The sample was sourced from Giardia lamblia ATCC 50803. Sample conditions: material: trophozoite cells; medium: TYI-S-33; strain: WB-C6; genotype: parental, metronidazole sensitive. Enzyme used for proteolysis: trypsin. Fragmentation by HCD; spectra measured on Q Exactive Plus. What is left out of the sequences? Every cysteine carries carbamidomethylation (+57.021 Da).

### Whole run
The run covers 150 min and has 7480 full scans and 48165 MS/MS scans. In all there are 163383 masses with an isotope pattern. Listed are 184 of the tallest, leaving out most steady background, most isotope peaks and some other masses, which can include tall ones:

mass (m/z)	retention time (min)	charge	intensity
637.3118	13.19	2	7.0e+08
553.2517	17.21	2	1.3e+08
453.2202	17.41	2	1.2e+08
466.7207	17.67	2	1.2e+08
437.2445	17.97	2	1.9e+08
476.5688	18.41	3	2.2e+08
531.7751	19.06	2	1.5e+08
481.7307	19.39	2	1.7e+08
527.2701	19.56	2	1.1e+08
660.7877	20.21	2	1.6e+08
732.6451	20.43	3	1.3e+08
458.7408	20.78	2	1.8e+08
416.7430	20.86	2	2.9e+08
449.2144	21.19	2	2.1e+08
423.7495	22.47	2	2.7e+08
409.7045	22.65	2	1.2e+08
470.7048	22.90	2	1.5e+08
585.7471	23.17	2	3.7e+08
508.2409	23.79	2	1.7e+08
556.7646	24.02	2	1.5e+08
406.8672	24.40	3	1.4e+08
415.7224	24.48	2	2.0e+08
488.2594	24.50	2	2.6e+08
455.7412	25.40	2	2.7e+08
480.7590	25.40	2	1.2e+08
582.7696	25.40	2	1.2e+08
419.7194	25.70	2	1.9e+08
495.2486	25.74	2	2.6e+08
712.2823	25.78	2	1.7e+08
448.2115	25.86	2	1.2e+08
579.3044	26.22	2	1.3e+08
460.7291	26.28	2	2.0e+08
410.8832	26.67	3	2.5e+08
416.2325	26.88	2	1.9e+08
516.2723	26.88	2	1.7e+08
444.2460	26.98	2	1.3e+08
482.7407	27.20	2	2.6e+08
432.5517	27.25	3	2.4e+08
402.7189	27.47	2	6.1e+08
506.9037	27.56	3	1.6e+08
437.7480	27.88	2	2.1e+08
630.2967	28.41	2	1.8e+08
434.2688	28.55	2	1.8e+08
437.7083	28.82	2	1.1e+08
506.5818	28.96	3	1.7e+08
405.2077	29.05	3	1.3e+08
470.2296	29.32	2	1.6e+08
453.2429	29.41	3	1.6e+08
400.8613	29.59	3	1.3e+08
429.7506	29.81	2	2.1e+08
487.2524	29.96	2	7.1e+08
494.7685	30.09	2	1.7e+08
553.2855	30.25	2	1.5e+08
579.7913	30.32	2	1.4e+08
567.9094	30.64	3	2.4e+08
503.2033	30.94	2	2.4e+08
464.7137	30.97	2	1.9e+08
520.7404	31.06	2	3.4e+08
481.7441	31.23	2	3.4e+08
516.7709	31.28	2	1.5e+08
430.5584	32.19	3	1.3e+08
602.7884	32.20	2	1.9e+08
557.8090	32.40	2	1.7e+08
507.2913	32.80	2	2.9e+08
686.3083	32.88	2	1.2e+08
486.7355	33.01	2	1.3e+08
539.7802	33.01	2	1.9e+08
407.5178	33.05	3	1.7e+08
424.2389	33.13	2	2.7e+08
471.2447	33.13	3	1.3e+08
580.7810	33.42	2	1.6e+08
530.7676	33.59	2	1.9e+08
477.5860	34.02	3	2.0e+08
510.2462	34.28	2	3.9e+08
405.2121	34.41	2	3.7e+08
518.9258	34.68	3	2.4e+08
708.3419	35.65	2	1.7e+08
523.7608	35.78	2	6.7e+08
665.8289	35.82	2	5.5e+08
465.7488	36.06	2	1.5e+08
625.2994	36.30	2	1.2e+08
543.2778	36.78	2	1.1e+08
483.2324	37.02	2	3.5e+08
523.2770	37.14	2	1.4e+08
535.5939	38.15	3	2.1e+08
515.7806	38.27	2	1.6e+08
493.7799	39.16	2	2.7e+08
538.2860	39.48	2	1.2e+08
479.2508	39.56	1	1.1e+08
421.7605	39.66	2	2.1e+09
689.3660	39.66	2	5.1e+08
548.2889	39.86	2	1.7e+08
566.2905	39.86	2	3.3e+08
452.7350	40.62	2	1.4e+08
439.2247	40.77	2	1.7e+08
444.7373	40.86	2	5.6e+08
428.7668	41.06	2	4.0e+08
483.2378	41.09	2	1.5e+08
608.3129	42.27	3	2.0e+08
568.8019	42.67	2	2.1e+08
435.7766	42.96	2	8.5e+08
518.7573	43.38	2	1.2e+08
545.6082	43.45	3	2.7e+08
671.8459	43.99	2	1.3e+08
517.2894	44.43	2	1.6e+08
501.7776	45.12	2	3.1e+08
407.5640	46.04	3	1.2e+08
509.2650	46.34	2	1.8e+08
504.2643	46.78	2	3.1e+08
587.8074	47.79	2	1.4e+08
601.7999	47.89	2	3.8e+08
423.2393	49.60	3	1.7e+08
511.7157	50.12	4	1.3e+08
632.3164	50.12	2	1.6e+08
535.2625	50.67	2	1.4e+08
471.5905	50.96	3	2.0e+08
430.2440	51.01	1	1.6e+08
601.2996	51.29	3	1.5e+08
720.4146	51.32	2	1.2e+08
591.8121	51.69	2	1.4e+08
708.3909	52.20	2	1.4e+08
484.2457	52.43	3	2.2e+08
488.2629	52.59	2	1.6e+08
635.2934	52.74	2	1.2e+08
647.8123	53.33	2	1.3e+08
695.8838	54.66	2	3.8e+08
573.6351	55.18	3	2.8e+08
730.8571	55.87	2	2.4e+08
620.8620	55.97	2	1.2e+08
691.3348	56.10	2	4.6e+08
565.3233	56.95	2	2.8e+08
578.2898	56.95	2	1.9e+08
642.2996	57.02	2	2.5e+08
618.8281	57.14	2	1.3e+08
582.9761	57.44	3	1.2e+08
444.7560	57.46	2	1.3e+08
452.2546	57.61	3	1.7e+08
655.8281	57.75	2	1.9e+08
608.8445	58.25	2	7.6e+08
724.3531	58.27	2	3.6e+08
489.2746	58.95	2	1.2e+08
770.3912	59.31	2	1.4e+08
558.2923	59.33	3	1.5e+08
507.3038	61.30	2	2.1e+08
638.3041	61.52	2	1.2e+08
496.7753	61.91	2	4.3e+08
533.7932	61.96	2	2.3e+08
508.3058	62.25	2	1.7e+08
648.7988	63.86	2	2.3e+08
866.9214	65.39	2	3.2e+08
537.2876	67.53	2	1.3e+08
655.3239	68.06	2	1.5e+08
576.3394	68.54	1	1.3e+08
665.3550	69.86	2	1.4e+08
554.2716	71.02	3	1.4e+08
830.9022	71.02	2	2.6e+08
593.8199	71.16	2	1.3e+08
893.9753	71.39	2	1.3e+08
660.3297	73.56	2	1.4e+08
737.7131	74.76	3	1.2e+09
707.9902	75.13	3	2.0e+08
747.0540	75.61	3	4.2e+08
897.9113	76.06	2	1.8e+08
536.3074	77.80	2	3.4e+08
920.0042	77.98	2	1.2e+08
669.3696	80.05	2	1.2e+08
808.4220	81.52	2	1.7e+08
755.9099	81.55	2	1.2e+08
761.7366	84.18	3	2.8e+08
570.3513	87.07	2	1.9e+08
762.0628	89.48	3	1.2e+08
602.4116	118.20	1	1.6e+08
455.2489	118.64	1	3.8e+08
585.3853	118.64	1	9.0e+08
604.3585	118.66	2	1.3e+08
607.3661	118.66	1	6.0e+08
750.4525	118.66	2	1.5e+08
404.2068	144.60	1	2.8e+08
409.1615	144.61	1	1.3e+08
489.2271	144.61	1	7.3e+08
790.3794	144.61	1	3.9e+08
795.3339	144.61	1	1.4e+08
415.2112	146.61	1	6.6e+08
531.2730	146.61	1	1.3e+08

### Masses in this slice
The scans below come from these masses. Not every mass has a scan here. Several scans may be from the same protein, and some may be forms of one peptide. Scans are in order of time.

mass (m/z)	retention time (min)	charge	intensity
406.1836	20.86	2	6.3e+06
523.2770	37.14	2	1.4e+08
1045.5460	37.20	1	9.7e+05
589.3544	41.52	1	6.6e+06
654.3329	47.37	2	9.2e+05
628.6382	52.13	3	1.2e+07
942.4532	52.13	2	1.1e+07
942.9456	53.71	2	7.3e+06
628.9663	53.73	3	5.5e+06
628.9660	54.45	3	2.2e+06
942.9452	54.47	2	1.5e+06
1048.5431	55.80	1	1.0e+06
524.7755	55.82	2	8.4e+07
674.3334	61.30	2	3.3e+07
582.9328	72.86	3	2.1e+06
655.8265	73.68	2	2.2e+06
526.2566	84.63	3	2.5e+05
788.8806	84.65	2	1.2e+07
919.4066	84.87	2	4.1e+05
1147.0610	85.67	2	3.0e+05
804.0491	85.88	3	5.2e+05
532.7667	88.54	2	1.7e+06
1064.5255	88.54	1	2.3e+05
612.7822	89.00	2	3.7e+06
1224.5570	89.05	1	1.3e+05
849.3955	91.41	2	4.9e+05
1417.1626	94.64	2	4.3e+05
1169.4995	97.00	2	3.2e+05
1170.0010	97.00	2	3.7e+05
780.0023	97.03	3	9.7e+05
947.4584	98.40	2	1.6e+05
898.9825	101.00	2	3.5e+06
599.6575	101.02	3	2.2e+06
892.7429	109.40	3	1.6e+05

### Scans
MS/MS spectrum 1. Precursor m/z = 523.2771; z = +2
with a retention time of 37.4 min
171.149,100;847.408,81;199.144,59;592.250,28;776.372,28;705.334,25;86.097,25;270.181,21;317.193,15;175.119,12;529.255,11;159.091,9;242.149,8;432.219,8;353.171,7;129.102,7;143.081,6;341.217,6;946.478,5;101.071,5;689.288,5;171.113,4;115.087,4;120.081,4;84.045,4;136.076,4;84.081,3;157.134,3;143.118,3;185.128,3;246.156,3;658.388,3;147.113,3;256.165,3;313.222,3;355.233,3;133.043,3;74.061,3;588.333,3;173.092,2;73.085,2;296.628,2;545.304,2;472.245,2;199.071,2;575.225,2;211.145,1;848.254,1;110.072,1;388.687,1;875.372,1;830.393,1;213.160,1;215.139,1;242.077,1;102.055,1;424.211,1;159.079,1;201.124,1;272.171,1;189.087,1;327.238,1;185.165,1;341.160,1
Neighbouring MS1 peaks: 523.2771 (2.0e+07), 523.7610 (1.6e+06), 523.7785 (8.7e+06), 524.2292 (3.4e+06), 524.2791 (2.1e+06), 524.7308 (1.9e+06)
Match: VVAALCDAAR
Match confidence: confident
Lower-ranked matches: none found
From: Kinase, NEK (GL50803_0015409, A8BH19)
Assignments:
imm. L/I	86.097
internal AA-CO	115.087
imm. C(cam)	133.043
internal AA	143.081
internal VA-CO	143.118
internal AL-CO	157.134
internal VA	171.113
a2	171.149
y1	175.119
internal AL	185.128
b2	199.144
internal VAA	242.149
y2	246.156
internal AAL	256.165
b3	270.181
y5^2+	296.628
a4	313.222
y3	317.193
b4	341.217
y6^2+	353.171
internal VAAL	355.233
y7^2+	388.687
y8^2+	424.211
y4	432.219
y5-NH3	575.225
y5	592.250
y6	705.334
y7	776.372
y8	847.408
y9	946.478

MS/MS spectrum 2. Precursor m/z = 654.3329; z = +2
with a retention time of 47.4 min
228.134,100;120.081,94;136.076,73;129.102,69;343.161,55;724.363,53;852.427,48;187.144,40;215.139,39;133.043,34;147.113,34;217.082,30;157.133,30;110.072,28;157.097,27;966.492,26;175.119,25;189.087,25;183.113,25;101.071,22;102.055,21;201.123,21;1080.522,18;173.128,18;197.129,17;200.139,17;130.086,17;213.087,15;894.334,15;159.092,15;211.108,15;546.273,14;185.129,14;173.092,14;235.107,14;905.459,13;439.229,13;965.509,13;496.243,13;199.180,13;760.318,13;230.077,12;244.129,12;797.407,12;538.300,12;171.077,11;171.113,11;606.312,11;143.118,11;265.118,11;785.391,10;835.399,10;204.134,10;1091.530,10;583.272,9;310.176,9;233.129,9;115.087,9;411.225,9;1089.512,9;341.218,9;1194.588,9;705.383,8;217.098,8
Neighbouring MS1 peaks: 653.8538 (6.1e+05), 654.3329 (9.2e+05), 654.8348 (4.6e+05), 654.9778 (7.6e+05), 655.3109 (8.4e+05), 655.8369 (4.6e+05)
Match: INDLQGEVYTR
Match confidence: confident
Lower-ranked matches: none found
From: Kinase, NEK (GL50803_0015409, A8BH19)
Assignments:
imm. Q	101.071
imm. E	102.055
imm. Y	136.076
y1	175.119
a2	200.139
b2-NH3	211.108
b2	228.134
b3	343.161
y3	439.229
y4	538.300
y6	724.363
y7-NH3	835.399
y7	852.427
y8	965.509
y9	1080.522
y10	1194.588

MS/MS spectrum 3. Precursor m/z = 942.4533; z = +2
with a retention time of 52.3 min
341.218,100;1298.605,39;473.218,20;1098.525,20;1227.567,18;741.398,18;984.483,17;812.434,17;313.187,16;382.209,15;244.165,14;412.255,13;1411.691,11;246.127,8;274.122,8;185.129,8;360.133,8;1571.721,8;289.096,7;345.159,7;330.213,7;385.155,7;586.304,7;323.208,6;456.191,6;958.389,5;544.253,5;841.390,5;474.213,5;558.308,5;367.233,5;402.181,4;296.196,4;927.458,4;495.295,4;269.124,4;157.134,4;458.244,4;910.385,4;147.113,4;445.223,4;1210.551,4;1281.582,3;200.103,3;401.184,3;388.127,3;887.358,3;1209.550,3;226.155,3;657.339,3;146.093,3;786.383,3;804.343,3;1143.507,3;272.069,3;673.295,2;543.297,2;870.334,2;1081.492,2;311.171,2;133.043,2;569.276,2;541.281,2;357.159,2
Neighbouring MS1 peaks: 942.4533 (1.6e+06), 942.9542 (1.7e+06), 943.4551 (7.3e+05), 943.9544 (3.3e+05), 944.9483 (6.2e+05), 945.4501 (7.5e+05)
Match: IAQCIAENGDAPTMAPPK
Match confidence: confident
Lower-ranked matches: none found
From: Kinase, NEK (GL50803_0015409, A8BH19)
Assignments:
imm. C(cam)	133.043
y1	147.113
a2	157.134
b2	185.129
internal AQ	200.103
y2-H2O	226.155
y2	244.165
internal CI-CO	246.127
internal CI	274.122
internal QC	289.096
b3	313.187
y3-H2O	323.208
y3	341.218
internal CIA	345.159
internal AQC	360.133
internal APTM	401.184
internal QCI	402.181
y4	412.255
a4	445.223
b4-NH3	456.191
b4	473.218
y5	543.297
a5	558.308
b5-NH3	569.276
b5	586.304
b6	657.339
y7	741.398
b7	786.383
y8	812.434
y16-H2O^2+	841.390
y9	927.458
y10	984.483
y11-NH3	1081.492
y11	1098.525
b11	1143.507
y12-H2O	1209.550
y12-NH3	1210.551
y12	1227.567
y13-NH3	1281.582
y13	1298.605
y14	1411.691
y15	1571.721

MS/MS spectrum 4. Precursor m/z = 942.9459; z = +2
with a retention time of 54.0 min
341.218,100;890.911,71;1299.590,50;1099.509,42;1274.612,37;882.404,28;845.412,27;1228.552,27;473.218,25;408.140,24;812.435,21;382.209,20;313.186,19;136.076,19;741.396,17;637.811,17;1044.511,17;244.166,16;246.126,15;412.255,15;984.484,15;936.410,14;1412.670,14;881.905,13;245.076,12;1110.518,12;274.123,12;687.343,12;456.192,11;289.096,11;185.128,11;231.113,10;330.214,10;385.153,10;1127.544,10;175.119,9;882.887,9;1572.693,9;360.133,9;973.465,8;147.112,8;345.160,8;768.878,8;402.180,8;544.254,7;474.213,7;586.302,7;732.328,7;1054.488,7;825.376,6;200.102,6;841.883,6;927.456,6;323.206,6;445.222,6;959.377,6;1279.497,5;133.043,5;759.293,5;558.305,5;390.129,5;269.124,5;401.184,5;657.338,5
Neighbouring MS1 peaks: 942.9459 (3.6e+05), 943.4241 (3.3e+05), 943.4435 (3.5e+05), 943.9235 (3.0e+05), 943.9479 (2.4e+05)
Relative to scan 3, this peptide measures about 0.99 Da heavier. Shared peaks include that scan's y1, y2, y3, y4, y7, y8, y9 and y10. Moved by the same mass: that scan's y11 to 1099.509, y12 to 1228.552, y13 to 1299.590, y14 to 1412.670, y15 to 1572.693.
Match: IAQCIAEN[+0.9840]GDAPTMAPPK
Match confidence: confident
Lower-ranked matches: none found
From: Kinase, NEK (GL50803_0015409, A8BH19)
Assignments:
imm. C(cam)	133.043
y1	147.112
b2	185.128
internal AQ	200.102
y2	244.166
internal EN[+0.9840]	245.076
internal CI-CO	246.126
internal CI	274.123
internal QC	289.096
b3	313.186
y3-H2O	323.206
y3	341.218
internal CIA	345.160
internal AQC	360.133
internal APTM	401.184
internal QCI	402.180
y4	412.255
a4	445.222
b4-NH3	456.192
b4	473.218
a5	558.305
b5	586.302
b6	657.338
y7	741.396
y8	812.435
y16-H2O^2+	841.883
y9	927.456
y10	984.484
y11	1099.509
y12	1228.552
y13	1299.590
y14	1412.670
y15	1572.693

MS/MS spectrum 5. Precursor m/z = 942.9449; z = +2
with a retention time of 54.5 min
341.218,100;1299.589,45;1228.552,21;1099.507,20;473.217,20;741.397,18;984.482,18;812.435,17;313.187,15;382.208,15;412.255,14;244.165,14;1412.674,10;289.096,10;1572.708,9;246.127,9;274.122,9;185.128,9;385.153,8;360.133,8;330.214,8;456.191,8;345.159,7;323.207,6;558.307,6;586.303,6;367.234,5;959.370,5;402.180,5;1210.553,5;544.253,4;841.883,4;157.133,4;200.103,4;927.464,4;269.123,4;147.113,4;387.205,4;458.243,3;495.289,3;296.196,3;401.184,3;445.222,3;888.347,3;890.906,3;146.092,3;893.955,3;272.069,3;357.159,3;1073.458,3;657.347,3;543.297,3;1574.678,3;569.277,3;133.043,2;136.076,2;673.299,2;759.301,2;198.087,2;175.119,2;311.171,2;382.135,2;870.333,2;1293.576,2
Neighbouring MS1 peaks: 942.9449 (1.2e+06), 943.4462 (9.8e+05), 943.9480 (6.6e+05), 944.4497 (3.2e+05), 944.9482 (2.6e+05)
Same precursor as scan 4. Recurring here: scan 4's y8, y9, y10, y11, y12, y13, y14 and y15.
Match: IAQCIAEN[+0.9840]GDAPTMAPPK
Match confidence: confident
Lower-ranked matches: none found
From: Kinase, NEK (GL50803_0015409, A8BH19)
Assignments:
imm. C(cam)	133.043
y1	147.113
a2	157.133
b2	185.128
internal AQ	200.103
y2	244.165
internal CI-CO	246.127
internal CI	274.122
internal QC	289.096
b3	313.187
y3-H2O	323.207
y3	341.218
internal CIA	345.159
internal AQC	360.133
internal APTM	401.184
internal QCI	402.180
y4	412.255
a4	445.222
b4-NH3	456.191
b4	473.217
y5	543.297
a5	558.307
b5-NH3	569.277
b5	586.303
y7	741.397
y8	812.435
y16-H2O^2+	841.883
y9	927.464
y10	984.482
b10	1073.458
y11	1099.507
y12	1228.552
y13	1299.589
y14	1412.674
y15	1572.708

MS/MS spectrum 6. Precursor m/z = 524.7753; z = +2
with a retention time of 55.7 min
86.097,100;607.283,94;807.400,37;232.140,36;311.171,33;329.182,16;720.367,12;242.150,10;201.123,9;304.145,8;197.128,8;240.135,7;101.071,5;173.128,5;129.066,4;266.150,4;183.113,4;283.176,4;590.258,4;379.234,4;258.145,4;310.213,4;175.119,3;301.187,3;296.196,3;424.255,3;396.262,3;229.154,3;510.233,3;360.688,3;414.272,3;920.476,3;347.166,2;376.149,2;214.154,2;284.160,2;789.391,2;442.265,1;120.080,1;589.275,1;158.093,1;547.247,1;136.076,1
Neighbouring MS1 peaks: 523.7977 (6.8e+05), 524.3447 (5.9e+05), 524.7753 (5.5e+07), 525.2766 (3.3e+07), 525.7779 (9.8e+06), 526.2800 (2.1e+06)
Match: GAISLPYDGR
Match confidence: confident
Lower-ranked matches: none found
From: Kinase, NEK (GL50803_0015409, A8BH19)
Assignments:
imm. L/I	86.097
a2	101.071
b2	129.066
imm. Y	136.076
y1-NH3	158.093
internal IS-CO	173.128
y1	175.119
internal IS-H2O	183.113
internal IS	201.123
a3	214.154
y2	232.140
b3	242.150
a4	301.187
y5^2+	304.145
b4-H2O	311.171
b4	329.182
y3	347.166
y6^2+	360.688
internal PYD	376.149
a5	414.272
b5-H2O	424.255
b5	442.265
y4	510.233
y5-H2O	589.275
y5-NH3	590.258
y5	607.283
y6	720.367
y7-H2O	789.391
y7	807.400
y8	920.476

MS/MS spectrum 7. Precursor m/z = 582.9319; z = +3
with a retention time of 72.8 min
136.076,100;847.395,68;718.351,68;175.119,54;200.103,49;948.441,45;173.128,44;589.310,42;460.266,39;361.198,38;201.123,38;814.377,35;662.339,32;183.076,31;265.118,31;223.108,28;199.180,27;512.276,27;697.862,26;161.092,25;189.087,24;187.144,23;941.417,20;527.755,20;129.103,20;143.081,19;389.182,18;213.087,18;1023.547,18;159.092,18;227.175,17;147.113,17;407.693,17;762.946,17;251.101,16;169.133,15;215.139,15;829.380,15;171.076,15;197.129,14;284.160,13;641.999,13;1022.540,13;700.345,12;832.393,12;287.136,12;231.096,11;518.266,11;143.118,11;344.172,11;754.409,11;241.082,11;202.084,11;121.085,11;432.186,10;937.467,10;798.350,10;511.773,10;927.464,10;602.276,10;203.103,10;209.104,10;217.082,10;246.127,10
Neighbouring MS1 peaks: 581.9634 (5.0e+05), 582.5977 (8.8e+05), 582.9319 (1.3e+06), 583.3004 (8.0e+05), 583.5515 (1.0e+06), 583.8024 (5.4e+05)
Match: AQSYSNFTEEEVWR picked at isotope +1
Match confidence: confident
Lower-ranked matches: none found
From: Kinase, NEK (GL50803_0015409, A8BH19)
Assignments:
imm. Y	136.076
imm. W	159.092
y1	175.119
b2-NH3	183.076
b2	200.103
internal SN	202.084
internal TE-CO	203.103
internal TE-H2O	213.087
internal SY-CO	223.108
internal TE	231.096
internal SY	251.101
b3	287.136
y2-NH3	344.172
y2	361.198
b4-H2O	432.186
y3	460.266
y4	589.310
y5-H2O	700.345
y5	718.351
y6-H2O	829.380
y6	847.395
y7	948.441

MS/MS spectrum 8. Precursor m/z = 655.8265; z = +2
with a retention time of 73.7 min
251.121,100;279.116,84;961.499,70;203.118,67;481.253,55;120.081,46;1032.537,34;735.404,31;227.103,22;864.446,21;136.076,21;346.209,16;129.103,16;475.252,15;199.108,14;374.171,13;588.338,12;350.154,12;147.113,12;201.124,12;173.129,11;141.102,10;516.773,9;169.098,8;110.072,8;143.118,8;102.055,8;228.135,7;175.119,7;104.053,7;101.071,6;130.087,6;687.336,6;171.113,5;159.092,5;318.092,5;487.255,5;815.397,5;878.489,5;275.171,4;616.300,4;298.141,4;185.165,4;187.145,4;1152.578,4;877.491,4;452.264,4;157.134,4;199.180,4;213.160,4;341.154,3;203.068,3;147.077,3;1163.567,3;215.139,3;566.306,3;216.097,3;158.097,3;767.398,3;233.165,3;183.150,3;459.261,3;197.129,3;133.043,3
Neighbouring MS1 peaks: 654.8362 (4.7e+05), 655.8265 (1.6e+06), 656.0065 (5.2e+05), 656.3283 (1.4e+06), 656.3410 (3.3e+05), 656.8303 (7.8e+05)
Match: FMAPEFIEAGAK
Match confidence: confident
Lower-ranked matches: none found
From: Kinase, NEK (GL50803_0015409, A8BH19)
Assignments:
imm. E	102.055
imm. M	104.053
imm. F	120.081
y1-H2O	129.103
y1-NH3	130.087
internal AP-CO	141.102
y1	147.113
internal AP	169.098
internal PE-CO	199.108
y2-NH3	201.124
internal PE	227.103
a2	251.121
y3	275.171
b2	279.116
internal APE	298.141
y4	346.209
b3	350.154
internal PEF	374.171
y5	475.252
y9^2+	481.253
internal PEFI	487.255
y10^2+	516.773
y6	588.338
internal PEFIE	616.300
internal PEFIEA	687.336
y7	735.404
y8	864.446
y9	961.499
y10	1032.537
y11	1163.567

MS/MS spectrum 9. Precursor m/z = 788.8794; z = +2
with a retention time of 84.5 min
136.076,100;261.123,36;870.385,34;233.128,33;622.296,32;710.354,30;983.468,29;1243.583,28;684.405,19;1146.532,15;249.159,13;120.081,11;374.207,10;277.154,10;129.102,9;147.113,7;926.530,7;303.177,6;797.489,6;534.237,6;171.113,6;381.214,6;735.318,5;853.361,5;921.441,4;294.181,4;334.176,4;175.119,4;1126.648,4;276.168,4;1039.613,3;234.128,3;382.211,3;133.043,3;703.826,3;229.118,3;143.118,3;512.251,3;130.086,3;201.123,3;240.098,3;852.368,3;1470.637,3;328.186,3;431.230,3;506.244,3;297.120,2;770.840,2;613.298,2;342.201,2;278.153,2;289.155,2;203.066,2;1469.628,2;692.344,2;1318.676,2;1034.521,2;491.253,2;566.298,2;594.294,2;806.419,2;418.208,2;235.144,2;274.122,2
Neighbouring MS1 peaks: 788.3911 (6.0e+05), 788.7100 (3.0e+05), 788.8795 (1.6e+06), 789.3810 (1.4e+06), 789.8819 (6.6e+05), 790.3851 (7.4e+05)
Match: LGYPYICPTMSFK
Match confidence: confident
Lower-ranked matches: none found
From: Kinase, NEK (GL50803_0015409, A8BH19)
Assignments:
imm. F	120.081
y1-H2O	129.102
y1-NH3	130.086
imm. C(cam)	133.043
imm. Y	136.076
a2	143.118
y1	147.113
b2	171.113
internal YP-CO	233.128
internal YP	261.123
internal IC	274.122
y2-NH3	277.154
y2	294.181
b3	334.176
internal PYI	374.207
y3	381.214
b4	431.230
y4	512.251
internal PYIC	534.237
a5	566.298
b5	594.294
y5	613.298
y10^2+	622.296
y6-H2O	692.344
y11^2+	703.826
y6	710.354
y7-H2O	852.368
y7-NH3	853.361
y7	870.385
y8	983.468
y9	1146.532
y10	1243.583

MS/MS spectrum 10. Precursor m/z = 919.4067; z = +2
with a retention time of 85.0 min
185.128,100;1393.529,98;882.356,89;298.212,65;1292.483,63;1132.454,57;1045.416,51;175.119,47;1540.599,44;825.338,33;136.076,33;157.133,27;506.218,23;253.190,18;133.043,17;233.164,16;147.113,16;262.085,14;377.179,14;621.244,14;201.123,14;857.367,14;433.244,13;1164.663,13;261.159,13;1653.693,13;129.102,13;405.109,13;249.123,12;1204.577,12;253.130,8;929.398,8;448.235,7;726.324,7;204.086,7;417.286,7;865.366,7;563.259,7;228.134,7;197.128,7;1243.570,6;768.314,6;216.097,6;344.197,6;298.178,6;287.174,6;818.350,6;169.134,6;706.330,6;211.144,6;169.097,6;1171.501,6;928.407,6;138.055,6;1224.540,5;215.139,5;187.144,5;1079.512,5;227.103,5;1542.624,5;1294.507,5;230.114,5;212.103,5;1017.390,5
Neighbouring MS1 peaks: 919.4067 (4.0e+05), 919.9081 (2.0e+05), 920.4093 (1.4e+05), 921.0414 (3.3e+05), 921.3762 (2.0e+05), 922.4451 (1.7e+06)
Match: IALFTCSYGGFDESDR
Match confidence: confident
Lower-ranked matches: none found
From: Kinase, NEK (GL50803_0015409, A8BH19)
Assignments:
imm. C(cam)	133.043
imm. Y	136.076
a2	157.133
y1	175.119
b2	185.128
internal LF-CO	233.164
internal FT	249.123
internal LF	261.159
internal TC	262.085
b3	298.212
y3	377.179
internal ALFT	433.244
y4	506.218
y5	621.244
y6	768.314
y7	825.338
y8	882.356
y9	1045.416
y10	1132.454
y11	1292.483
y12	1393.529
y13	1540.599
y14	1653.693

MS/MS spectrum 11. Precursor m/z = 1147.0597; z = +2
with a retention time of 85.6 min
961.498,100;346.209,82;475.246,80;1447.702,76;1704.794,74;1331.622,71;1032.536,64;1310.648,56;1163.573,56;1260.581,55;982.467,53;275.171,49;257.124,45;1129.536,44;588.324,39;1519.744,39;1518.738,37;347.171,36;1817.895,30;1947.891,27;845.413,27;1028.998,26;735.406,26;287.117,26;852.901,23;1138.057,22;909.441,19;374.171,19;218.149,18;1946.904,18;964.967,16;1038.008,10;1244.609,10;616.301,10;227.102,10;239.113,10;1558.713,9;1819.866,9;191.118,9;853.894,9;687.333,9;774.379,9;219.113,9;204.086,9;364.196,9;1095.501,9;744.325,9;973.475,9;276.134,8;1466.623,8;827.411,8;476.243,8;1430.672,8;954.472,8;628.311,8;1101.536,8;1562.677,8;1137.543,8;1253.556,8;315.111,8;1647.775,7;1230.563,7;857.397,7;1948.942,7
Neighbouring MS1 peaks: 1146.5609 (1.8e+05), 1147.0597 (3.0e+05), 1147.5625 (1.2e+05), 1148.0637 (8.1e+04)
Match: AFQQLGEAHFMAPEFIEAGAK picked at isotope +1
Match confidence: confident
Lower-ranked matches: none found
From: Kinase, NEK (GL50803_0015409, A8BH19)
Assignments:
a2	191.118
y2	218.149
b2	219.113
internal PE	227.102
internal QQ	257.124
y3	275.171
internal FQ	276.134
y4	346.209
b3	347.171
internal PEF	374.171
y5	475.246
internal PEFIE	616.301
b6-NH3	628.311
internal PEFIEA	687.333
y7	735.406
b7	774.379
b8-H2O	827.411
b8	845.413
b15^2+	852.901
b16^2+	909.441
a9	954.472
y9	961.498
b17-H2O^2+	964.967
y18^2+	973.475
b9	982.467
b19-H2O^2+	1028.998
y10	1032.536
b10	1129.536
precursor-H2O^2+	1137.543
precursor-NH3^2+	1138.057
y11	1163.573
b11	1260.581
y12	1310.648
b12	1331.622
y13-NH3	1430.672
y13	1447.702
y14	1518.738
y14 M+1	1519.744
y15	1647.775
b15	1704.794
b17	1946.904
b17 M+1	1947.891

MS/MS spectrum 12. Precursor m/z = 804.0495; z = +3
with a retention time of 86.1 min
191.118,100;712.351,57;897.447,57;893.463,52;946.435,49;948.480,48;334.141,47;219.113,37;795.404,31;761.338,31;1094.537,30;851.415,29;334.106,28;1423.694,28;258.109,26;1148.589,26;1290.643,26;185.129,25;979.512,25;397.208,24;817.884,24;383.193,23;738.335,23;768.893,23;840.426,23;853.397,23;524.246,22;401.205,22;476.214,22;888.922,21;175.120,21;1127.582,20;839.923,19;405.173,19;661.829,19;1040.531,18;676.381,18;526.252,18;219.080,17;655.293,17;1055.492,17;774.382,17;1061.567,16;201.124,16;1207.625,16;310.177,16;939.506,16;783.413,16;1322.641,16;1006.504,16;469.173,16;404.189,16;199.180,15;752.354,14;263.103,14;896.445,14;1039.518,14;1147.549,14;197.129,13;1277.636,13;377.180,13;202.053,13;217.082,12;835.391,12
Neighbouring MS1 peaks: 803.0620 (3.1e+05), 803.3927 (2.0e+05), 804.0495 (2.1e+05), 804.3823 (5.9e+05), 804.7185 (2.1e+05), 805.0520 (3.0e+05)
Match: AM[+15.9949]DYQPVADIYSTGVHEIASAR
Match confidence: probable
Lower-ranked matches: none found
From: Kinase, NEK (GL50803_0015409, A8BH19)
Assignments:
y1	175.120
b2	219.080
b3	334.106
y7	783.413
y15^2+	795.404
y17^2+	893.463
y9	939.506
y18-H2O^2+	948.480
y11	1127.582
y12	1290.643

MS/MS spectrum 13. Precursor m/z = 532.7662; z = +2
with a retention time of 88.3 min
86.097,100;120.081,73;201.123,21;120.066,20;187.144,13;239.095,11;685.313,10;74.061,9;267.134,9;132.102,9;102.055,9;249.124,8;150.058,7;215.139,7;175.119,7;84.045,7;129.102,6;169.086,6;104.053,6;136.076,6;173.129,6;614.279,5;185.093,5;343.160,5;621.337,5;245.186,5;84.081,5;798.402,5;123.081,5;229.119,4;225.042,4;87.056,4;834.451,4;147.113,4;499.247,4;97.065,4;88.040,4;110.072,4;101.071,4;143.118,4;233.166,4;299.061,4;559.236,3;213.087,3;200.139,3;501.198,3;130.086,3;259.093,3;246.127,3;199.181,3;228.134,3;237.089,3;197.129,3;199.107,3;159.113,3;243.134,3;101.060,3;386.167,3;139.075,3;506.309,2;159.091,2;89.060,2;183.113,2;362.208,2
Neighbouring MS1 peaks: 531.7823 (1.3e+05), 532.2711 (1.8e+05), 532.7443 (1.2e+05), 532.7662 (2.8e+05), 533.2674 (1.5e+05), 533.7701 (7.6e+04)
Match: DPSSNIALFT
Match confidence: confident
Lower-ranked matches: none found
From: Kinase, NEK (GL50803_0015409, A8BH19)
Assignments:
imm. T	74.061
imm. L/I	86.097
imm. N	87.056
a1	88.040
y1-H2O	102.055
y1	120.066
imm. F	120.081
a2	185.093
internal NI-CO	200.139
b2	213.087
internal NI	228.134
y2-H2O	249.124
y2	267.134
y3-H2O	362.208
internal PSSN	386.167
b5	501.198
b6	614.279
b7	685.313
b8	798.402
y8-H2O	834.451

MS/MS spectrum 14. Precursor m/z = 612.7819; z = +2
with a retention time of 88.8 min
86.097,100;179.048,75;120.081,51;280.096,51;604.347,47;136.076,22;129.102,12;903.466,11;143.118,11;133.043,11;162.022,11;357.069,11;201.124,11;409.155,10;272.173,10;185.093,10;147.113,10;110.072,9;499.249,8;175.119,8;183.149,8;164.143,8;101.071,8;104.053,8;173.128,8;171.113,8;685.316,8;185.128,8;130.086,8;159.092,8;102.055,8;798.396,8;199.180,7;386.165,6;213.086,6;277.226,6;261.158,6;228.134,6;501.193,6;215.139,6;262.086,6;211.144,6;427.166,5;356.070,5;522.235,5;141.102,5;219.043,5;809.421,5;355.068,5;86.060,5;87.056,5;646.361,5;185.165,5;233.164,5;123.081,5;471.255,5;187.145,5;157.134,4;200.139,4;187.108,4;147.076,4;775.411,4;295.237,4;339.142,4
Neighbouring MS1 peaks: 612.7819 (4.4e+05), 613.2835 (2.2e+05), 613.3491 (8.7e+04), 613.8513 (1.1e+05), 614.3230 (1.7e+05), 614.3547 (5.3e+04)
Relative to scan 13, this peptide measures about 160.03 Da heavier. Shared peaks include scan 13's b2, b5, b7 and b8. Moved by the same mass: that scan's y1 to 280.096 (y2 here), y2 to 427.166 (y3 here).
Match: DPSSNIALFTC
Match confidence: confident
Lower-ranked matches: none found
From: Kinase, NEK (GL50803_0015409, A8BH19)
Assignments:
imm. L/I	86.097
imm. N	87.056
imm. F	120.081
imm. C(cam)	133.043
internal IA-CO	157.134
y1	179.048
a2	185.093
internal IA	185.128
internal NI-CO	200.139
b2	213.086
internal NI	228.134
internal LF-CO	233.164
internal LF	261.158
y2-H2O	262.086
y2	280.096
internal PSSN	386.165
y3-H2O	409.155
y3	427.166
internal PSSNI	499.249
b5	501.193
y4-H2O	522.235
b7	685.316
b8	798.396

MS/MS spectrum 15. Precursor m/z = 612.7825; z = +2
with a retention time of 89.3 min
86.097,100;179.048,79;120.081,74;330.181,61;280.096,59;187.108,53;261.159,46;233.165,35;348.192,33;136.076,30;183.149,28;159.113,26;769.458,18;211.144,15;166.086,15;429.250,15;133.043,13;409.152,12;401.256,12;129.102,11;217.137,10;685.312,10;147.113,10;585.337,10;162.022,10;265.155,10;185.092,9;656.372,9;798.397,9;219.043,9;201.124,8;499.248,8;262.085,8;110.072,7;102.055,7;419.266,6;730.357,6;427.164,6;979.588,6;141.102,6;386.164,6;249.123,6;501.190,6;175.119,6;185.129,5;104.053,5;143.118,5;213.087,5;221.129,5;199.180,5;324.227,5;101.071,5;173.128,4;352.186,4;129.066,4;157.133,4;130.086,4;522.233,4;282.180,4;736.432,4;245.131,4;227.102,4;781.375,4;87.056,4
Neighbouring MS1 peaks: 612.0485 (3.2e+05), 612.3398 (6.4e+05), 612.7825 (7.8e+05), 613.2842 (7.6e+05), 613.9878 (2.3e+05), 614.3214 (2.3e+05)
Same precursor as scan 14. The peaks in common include scan 14's b2, b5, b7, b8, y1, y2 and y3.
Match: DPSSNIALFTC
Match confidence: confident
Lower-ranked matches: none found
From: Kinase, NEK (GL50803_0015409, A8BH19)
Assignments:
imm. L/I	86.097
imm. N	87.056
imm. F	120.081
imm. C(cam)	133.043
y1	179.048
a2	185.092
b2	213.087
y2-H2O	262.085
y2	280.096
internal PSSN	386.164
y3-H2O	409.152
y3	427.164
internal PSSNI	499.248
b5	501.190
y4-H2O	522.233
b7	685.312
b8-NH3	781.375
b8	798.397

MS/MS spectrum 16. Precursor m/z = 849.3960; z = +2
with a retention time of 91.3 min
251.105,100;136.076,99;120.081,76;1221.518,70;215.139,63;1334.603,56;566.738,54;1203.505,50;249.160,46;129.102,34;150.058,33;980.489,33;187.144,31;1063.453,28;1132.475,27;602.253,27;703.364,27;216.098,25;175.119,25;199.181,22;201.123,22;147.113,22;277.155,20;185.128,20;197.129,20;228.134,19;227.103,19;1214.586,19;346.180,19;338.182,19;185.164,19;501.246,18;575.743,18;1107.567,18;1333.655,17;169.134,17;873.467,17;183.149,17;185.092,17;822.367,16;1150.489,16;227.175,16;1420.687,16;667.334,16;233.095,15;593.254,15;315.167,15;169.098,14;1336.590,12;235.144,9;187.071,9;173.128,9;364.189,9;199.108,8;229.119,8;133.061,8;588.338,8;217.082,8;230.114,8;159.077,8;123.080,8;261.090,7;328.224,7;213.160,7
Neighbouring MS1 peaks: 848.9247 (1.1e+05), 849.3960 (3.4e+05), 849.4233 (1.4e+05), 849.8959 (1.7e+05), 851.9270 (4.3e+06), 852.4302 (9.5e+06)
Match: LSHYFNDDASALLTM
Match confidence: confident
Lower-ranked matches: none found
From: Kinase, NEK (GL50803_0015409, A8BH19)
Assignments:
imm. F	120.081
imm. Y	136.076
y1	150.058
internal AS	159.077
a2	173.128
internal AL	185.128
internal DA	187.071
internal LT-CO	187.144
internal LT-H2O	197.129
internal LL-CO	199.181
b2	201.123
internal LT	215.139
internal LL	227.175
internal ASA	230.114
y2-H2O	233.095
y2	251.105
internal LLT	328.224
b3	338.182
y3-H2O	346.180
y3	364.189
b4	501.246
b10-H2O^2+	566.738
b10^2+	575.743
b11-H2O^2+	602.253
b9	1063.453
b10-H2O	1132.475
b10	1150.489
b11-H2O	1203.505
b11	1221.518
b12	1334.603

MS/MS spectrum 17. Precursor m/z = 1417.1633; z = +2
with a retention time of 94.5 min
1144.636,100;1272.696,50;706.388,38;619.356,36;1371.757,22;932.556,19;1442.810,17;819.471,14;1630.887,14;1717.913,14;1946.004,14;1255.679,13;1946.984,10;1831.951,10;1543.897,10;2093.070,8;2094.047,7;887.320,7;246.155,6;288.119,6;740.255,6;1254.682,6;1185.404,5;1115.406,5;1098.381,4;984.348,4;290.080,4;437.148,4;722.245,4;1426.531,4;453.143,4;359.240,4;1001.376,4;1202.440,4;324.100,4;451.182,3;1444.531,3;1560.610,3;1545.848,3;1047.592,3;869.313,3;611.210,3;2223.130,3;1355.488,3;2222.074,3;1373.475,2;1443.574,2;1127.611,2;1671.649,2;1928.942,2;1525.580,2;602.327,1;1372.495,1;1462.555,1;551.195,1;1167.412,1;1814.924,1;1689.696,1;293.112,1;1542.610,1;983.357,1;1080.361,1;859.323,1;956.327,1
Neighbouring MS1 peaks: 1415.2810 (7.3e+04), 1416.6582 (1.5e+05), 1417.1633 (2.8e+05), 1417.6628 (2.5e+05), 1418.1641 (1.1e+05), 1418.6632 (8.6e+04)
Match: TGEYCEFNNSSTAVQPDLLSPYLAR picked at isotope +1
Match confidence: confident
Lower-ranked matches: none found
From: Kinase, NEK (GL50803_0015409, A8BH19)
Assignments:
y2	246.155
b3	288.119
internal CE	290.080
internal EY	293.112
internal YC	324.100
y3	359.240
internal CEF	437.148
b4	451.182
internal EYC	453.143
internal CEFN	551.195
y5-NH3	602.327
b5	611.210
y5	619.356
y6	706.388
b6-H2O	722.245
b6	740.255
y7	819.471
a7	859.323
b7-H2O	869.313
b7	887.320
y8	932.556
b8-H2O	983.357
b8-NH3	984.348
b8	1001.376
y9	1047.592
b9-NH3	1098.381
b9	1115.406
y10-NH3	1127.611
y10	1144.636
b10-NH3	1185.404
b10	1202.440
y11-H2O	1254.682
y11-NH3	1255.679
y11	1272.696
y12	1371.757
b12-H2O	1372.495
b12-NH3	1373.475
y13	1442.810
b13-NH3	1444.531
b14-H2O	1542.610
b14	1560.610
y15	1630.887
b15-NH3	1671.649
y16	1717.913
y17-NH3	1814.924
y17	1831.951
y18	1946.004
y19	2093.070

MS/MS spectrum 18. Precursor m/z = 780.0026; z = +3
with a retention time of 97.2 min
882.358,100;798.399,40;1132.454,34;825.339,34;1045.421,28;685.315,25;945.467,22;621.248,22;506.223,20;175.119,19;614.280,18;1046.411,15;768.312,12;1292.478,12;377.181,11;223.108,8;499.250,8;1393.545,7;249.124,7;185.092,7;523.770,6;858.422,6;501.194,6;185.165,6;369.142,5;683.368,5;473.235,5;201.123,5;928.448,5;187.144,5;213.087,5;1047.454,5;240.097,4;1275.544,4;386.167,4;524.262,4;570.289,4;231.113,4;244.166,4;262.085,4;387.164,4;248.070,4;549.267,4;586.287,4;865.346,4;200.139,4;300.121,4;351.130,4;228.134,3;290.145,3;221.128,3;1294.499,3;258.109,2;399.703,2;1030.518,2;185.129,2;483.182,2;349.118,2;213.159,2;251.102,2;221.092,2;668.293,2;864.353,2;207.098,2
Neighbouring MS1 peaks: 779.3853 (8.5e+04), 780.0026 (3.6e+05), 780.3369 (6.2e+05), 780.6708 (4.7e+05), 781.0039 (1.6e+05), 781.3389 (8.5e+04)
Compared with scan 10, this peptide measures about 500.19 Da heavier. The peaks in common include that scan's y5, y6, y7, y8, y9, y10, y11 and y12. Moved by the same mass: that scan's b2 to 685.315 (b7 here), b3 to 798.399 (b8 here).
Match: DPSSNIALFTCSYGGFDESDR
Match confidence: confident
Lower-ranked matches: none found
From: Kinase, NEK (GL50803_0015409, A8BH19)
Assignments:
y1	175.119
a2	185.092
internal IA	185.129
internal NI-CO	200.139
b2	213.087
internal YG	221.092
internal FT-CO	221.128
internal SY-CO	223.108
internal NI	228.134
internal FT-H2O	231.113
internal CS	248.070
internal FT	249.124
internal SY	251.102
internal TC	262.085
y2	290.145
b3	300.121
internal TCS	349.118
b4-H2O	369.142
y3	377.181
internal PSSN	386.167
b5-H2O	483.182
internal PSSNI	499.250
b5	501.194
y4	506.223
internal PSSNIA	570.289
a6	586.287
b6	614.280
y5	621.248
b7-NH3	668.293
b7	685.315
y6	768.312
b8	798.399
y7	825.339
y8-H2O	864.353
y8	882.358
b9-NH3	928.448
b9	945.467
y9	1045.421
y10	1132.454
y11	1292.478
y12	1393.545

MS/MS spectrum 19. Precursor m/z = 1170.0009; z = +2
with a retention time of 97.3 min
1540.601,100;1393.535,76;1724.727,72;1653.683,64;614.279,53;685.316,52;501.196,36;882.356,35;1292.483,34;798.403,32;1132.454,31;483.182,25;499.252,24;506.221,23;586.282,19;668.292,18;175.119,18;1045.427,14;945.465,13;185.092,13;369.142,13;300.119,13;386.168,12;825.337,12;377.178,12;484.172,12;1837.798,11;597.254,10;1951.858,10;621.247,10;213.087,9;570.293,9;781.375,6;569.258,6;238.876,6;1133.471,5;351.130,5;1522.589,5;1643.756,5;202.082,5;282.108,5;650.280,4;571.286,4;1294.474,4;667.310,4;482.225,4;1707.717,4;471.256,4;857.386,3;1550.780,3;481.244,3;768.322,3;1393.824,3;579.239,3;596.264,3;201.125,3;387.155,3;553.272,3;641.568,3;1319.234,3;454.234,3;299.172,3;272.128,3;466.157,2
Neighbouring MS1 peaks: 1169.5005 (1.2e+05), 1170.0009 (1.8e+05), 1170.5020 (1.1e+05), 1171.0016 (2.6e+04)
Match: DPSSNIALFTCSYGGFDESDR picked at isotope +1
Match confidence: confident
Lower-ranked matches: none found
From: Kinase, NEK (GL50803_0015409, A8BH19)
Assignments:
y1	175.119
a2	185.092
internal SN	202.082
b2	213.087
a3	272.128
b3-H2O	282.108
internal NIA	299.172
b3	300.119
b4-H2O	369.142
y3	377.178
internal PSSN	386.168
b4	387.155
b5-H2O	483.182
b5-NH3	484.172
internal PSSNI	499.252
b5	501.196
y4	506.221
a6	586.282
b6-H2O	596.264
b6-NH3	597.254
b6	614.279
y5	621.247
b7-H2O	667.310
b7-NH3	668.292
b7	685.316
y6	768.322
b8-NH3	781.375
b8	798.403
y7	825.337
y8	882.356
b9	945.465
y9	1045.427
y10	1132.454
y11	1292.483
y12	1393.535
y13-H2O	1522.589
y13	1540.601
y14	1653.683
y15-NH3	1707.717
y15	1724.727
y16	1837.798
y17	1951.858

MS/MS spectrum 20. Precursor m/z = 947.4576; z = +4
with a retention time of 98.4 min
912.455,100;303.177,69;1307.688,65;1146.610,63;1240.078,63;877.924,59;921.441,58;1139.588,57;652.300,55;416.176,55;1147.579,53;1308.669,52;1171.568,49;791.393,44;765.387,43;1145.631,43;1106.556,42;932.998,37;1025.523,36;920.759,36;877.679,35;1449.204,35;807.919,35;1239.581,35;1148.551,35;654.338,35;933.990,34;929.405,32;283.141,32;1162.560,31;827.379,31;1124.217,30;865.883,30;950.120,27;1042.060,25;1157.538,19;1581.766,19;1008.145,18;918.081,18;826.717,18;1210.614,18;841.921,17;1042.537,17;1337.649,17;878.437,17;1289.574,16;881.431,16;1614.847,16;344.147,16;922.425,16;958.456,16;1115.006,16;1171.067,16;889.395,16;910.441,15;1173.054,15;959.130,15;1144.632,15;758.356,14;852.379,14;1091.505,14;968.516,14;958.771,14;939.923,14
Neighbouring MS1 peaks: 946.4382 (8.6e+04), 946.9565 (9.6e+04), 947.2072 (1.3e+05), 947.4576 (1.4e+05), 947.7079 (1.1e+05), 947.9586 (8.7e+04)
Match: FMHSEEKPDTELEEFAHLGIHPANIFLYADGAR picked at isotope +2
Match confidence: confident
Lower-ranked matches: none found
From: Kinase, NEK (GL50803_0015409, A8BH19)
Assignments:
internal PAN	283.141
y3	303.177
b3	416.176
y6	652.300
y12^2+	654.338
y7	765.387
y15^2+	807.919
b21^3+	826.717
b7	889.395
y8	912.455
b24^3+	920.759
y17^2+	932.998
b25^3+	958.456
y18^2+	968.516
y9	1025.523
y19^2+	1042.060
y20^2+	1106.556
y10	1139.588
y21-NH3^2+	1162.560
y21^2+	1171.067
y21^2+ M+1	1171.568
y11	1210.614
b21^2+	1239.581
b21^2+ M+1	1240.078
y12	1307.688
y15	1614.847

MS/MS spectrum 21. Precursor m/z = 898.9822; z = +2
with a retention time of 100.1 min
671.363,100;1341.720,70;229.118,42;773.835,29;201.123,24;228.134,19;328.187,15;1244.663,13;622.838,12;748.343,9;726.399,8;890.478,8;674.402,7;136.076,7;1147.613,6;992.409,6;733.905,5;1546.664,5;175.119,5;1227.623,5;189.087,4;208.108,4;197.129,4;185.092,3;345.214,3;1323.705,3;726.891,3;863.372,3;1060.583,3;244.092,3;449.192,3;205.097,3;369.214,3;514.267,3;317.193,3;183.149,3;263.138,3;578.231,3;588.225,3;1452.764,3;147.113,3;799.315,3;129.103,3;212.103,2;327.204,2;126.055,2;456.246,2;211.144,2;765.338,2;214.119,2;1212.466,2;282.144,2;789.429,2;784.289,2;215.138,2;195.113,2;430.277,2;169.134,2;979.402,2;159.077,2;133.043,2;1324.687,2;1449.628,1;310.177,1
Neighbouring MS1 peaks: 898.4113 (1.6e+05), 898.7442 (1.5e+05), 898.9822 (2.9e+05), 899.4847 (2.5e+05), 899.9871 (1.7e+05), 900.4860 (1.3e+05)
Match: DIVQPPSGLTDLMIAAR
Match confidence: confident
Lower-ranked matches: none found
From: Kinase, NEK (GL50803_0015409, A8BH19)
Assignments:
y1	175.119
internal PS	185.092
internal PP	195.113
internal LT-H2O	197.129
a2	201.123
internal LT	215.138
internal VQ	228.134
b2	229.118
internal PPS	282.144
b3-H2O	310.177
y3	317.193
b3	328.187
y4	430.277
b4	456.246
y12^2+	622.838
y13^2+	671.363
y6	674.402
y7	789.429
y8	890.478
y10	1060.583
y11	1147.613
y12	1244.663
y13-H2O	1323.705
y13-NH3	1324.687
y13	1341.720
y14-NH3	1452.764
Probable co-eluting peptide: GFVNLVENCIPPSCIEDGLECGGR [z=3] - b2 205.097, y4 449.192, y5 578.231, y7 748.343, y8 863.372, y9 992.409, y14 1546.664

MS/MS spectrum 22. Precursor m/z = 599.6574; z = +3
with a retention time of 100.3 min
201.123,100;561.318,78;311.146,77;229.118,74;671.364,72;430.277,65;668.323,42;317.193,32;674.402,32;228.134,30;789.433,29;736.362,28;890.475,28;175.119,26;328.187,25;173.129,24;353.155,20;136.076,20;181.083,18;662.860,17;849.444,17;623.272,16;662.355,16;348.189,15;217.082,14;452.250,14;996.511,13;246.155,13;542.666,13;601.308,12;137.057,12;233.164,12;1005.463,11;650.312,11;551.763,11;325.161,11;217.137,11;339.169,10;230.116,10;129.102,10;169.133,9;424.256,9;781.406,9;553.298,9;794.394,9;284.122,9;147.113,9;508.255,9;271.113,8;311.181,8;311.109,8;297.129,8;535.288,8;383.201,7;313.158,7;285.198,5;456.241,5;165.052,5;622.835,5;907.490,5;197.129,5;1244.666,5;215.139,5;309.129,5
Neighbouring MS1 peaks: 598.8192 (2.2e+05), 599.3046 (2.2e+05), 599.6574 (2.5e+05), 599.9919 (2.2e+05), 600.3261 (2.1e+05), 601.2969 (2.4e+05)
The same neutral mass as scan 21, in a different charge state and at about the same time. Recurring here: that scan's y3, y4, y6, y7, y8, y12, y12^2+ and y13^2+.
Match: DIVQPPSGLTDLMIAAR
Match confidence: confident
Lower-ranked matches: none found
From: Kinase, NEK (GL50803_0015409, A8BH19)
Assignments:
y1	175.119
internal LT-H2O	197.129
a2	201.123
internal LT	215.139
internal TD	217.082
internal VQ	228.134
b2	229.118
y2	246.155
y3	317.193
b3	328.187
internal PPSG	339.169
y4	430.277
internal PPSGL	452.250
b4	456.241
b5-H2O	535.288
b5	553.298
y5	561.318
y12^2+	622.835
y13-H2O^2+	662.355
y13-H2O^2+ M+1	662.860
y13^2+	671.364
y6	674.402
y7	789.433
y8	890.475
b9	907.490
y12	1244.666

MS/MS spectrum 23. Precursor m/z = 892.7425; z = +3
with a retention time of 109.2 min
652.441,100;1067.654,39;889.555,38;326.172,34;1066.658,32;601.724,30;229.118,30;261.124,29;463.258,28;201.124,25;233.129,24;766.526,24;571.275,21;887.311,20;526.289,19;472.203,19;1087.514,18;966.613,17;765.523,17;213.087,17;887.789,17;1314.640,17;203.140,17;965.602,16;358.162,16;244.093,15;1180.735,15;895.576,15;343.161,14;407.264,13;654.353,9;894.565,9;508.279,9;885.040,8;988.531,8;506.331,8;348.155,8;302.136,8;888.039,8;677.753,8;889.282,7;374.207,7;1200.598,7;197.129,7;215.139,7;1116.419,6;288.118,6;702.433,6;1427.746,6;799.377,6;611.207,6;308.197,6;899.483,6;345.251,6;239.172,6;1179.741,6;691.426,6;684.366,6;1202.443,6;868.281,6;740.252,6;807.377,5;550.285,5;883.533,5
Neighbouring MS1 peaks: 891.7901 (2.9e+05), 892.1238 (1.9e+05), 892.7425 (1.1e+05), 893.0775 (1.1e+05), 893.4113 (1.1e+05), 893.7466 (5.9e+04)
Match: TGEYCEFNNSSTAVQPDLLSPYLA
Match confidence: probable
Lower-ranked matches: none found
From: Kinase, NEK (GL50803_0015409, A8BH19)
Assignments:
y2	203.140
b3	288.118
y4	463.258
y5	550.285
b5	611.207
b6	740.252
b7	887.311
y9	988.531
b10	1202.443

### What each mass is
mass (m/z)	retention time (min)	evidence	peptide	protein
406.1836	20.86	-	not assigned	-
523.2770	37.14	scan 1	VVAALCDAAR	Kinase, NEK (A8BH19)
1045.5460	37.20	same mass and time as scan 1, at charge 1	VVAALCDAAR	Kinase, NEK (A8BH19)
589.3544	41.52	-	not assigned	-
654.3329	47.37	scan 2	INDLQGEVYTR	Kinase, NEK (A8BH19)
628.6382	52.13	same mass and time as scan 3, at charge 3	IAQCIAENGDAPTMAPPK	Kinase, NEK (A8BH19)
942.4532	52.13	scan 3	IAQCIAENGDAPTMAPPK	Kinase, NEK (A8BH19)
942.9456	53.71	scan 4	IAQCIAEN[+0.9840]GDAPTMAPPK	Kinase, NEK (A8BH19)
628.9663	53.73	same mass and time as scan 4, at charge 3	IAQCIAEN[+0.9840]GDAPTMAPPK	Kinase, NEK (A8BH19)
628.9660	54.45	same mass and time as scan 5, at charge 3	IAQCIAEN[+0.9840]GDAPTMAPPK	Kinase, NEK (A8BH19)
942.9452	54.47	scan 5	IAQCIAEN[+0.9840]GDAPTMAPPK	Kinase, NEK (A8BH19)
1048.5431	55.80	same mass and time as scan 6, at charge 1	GAISLPYDGR	Kinase, NEK (A8BH19)
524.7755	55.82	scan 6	GAISLPYDGR	Kinase, NEK (A8BH19)
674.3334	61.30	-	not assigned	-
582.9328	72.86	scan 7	AQSYSNFTEEEVWR picked at isotope +1	Kinase, NEK (A8BH19)
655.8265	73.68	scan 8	FMAPEFIEAGAK	Kinase, NEK (A8BH19)
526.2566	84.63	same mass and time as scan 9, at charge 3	LGYPYICPTMSFK	Kinase, NEK (A8BH19)
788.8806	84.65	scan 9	LGYPYICPTMSFK	Kinase, NEK (A8BH19)
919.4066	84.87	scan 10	IALFTCSYGGFDESDR	Kinase, NEK (A8BH19)
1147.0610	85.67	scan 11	AFQQLGEAHFMAPEFIEAGAK picked at isotope +1	Kinase, NEK (A8BH19)
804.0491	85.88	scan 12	AM[+15.9949]DYQPVADIYSTGVHEIASAR	Kinase, NEK (A8BH19)
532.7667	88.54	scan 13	DPSSNIALFT	Kinase, NEK (A8BH19)
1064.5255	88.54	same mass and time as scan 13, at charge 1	DPSSNIALFT	Kinase, NEK (A8BH19)
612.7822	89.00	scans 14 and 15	DPSSNIALFTC	Kinase, NEK (A8BH19)
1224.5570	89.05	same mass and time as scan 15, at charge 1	DPSSNIALFTC	Kinase, NEK (A8BH19)
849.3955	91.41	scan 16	LSHYFNDDASALLTM	Kinase, NEK (A8BH19)
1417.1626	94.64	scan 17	TGEYCEFNNSSTAVQPDLLSPYLAR picked at isotope +1	Kinase, NEK (A8BH19)
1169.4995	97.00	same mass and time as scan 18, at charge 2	DPSSNIALFTCSYGGFDESDR	Kinase, NEK (A8BH19)
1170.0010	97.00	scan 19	DPSSNIALFTCSYGGFDESDR picked at isotope +1	Kinase, NEK (A8BH19)
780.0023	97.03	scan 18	DPSSNIALFTCSYGGFDESDR	Kinase, NEK (A8BH19)
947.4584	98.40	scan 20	FMHSEEKPDTELEEFAHLGIHPANIFLYADGAR picked at isotope +2	Kinase, NEK (A8BH19)
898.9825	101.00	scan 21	DIVQPPSGLTDLMIAAR	Kinase, NEK (A8BH19)
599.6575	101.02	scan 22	DIVQPPSGLTDLMIAAR	Kinase, NEK (A8BH19)
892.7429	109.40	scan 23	TGEYCEFNNSSTAVQPDLLSPYLA	Kinase, NEK (A8BH19)

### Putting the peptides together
- Scans 1, 2, 3, 4, 5, 6, 7, 8, 9, 10, 11, 12, 13, 14, 15, 16, 17, 18, 19, 20, 21, 22 and 23: 18 peptides of Kinase, NEK (GL50803_0015409, A8BH19). These scans cover residues 7-28, 32-52, 59-98, 115-171, 174-186, 193-213, 242-262, 294-311 and 315-331 of its 515 residues.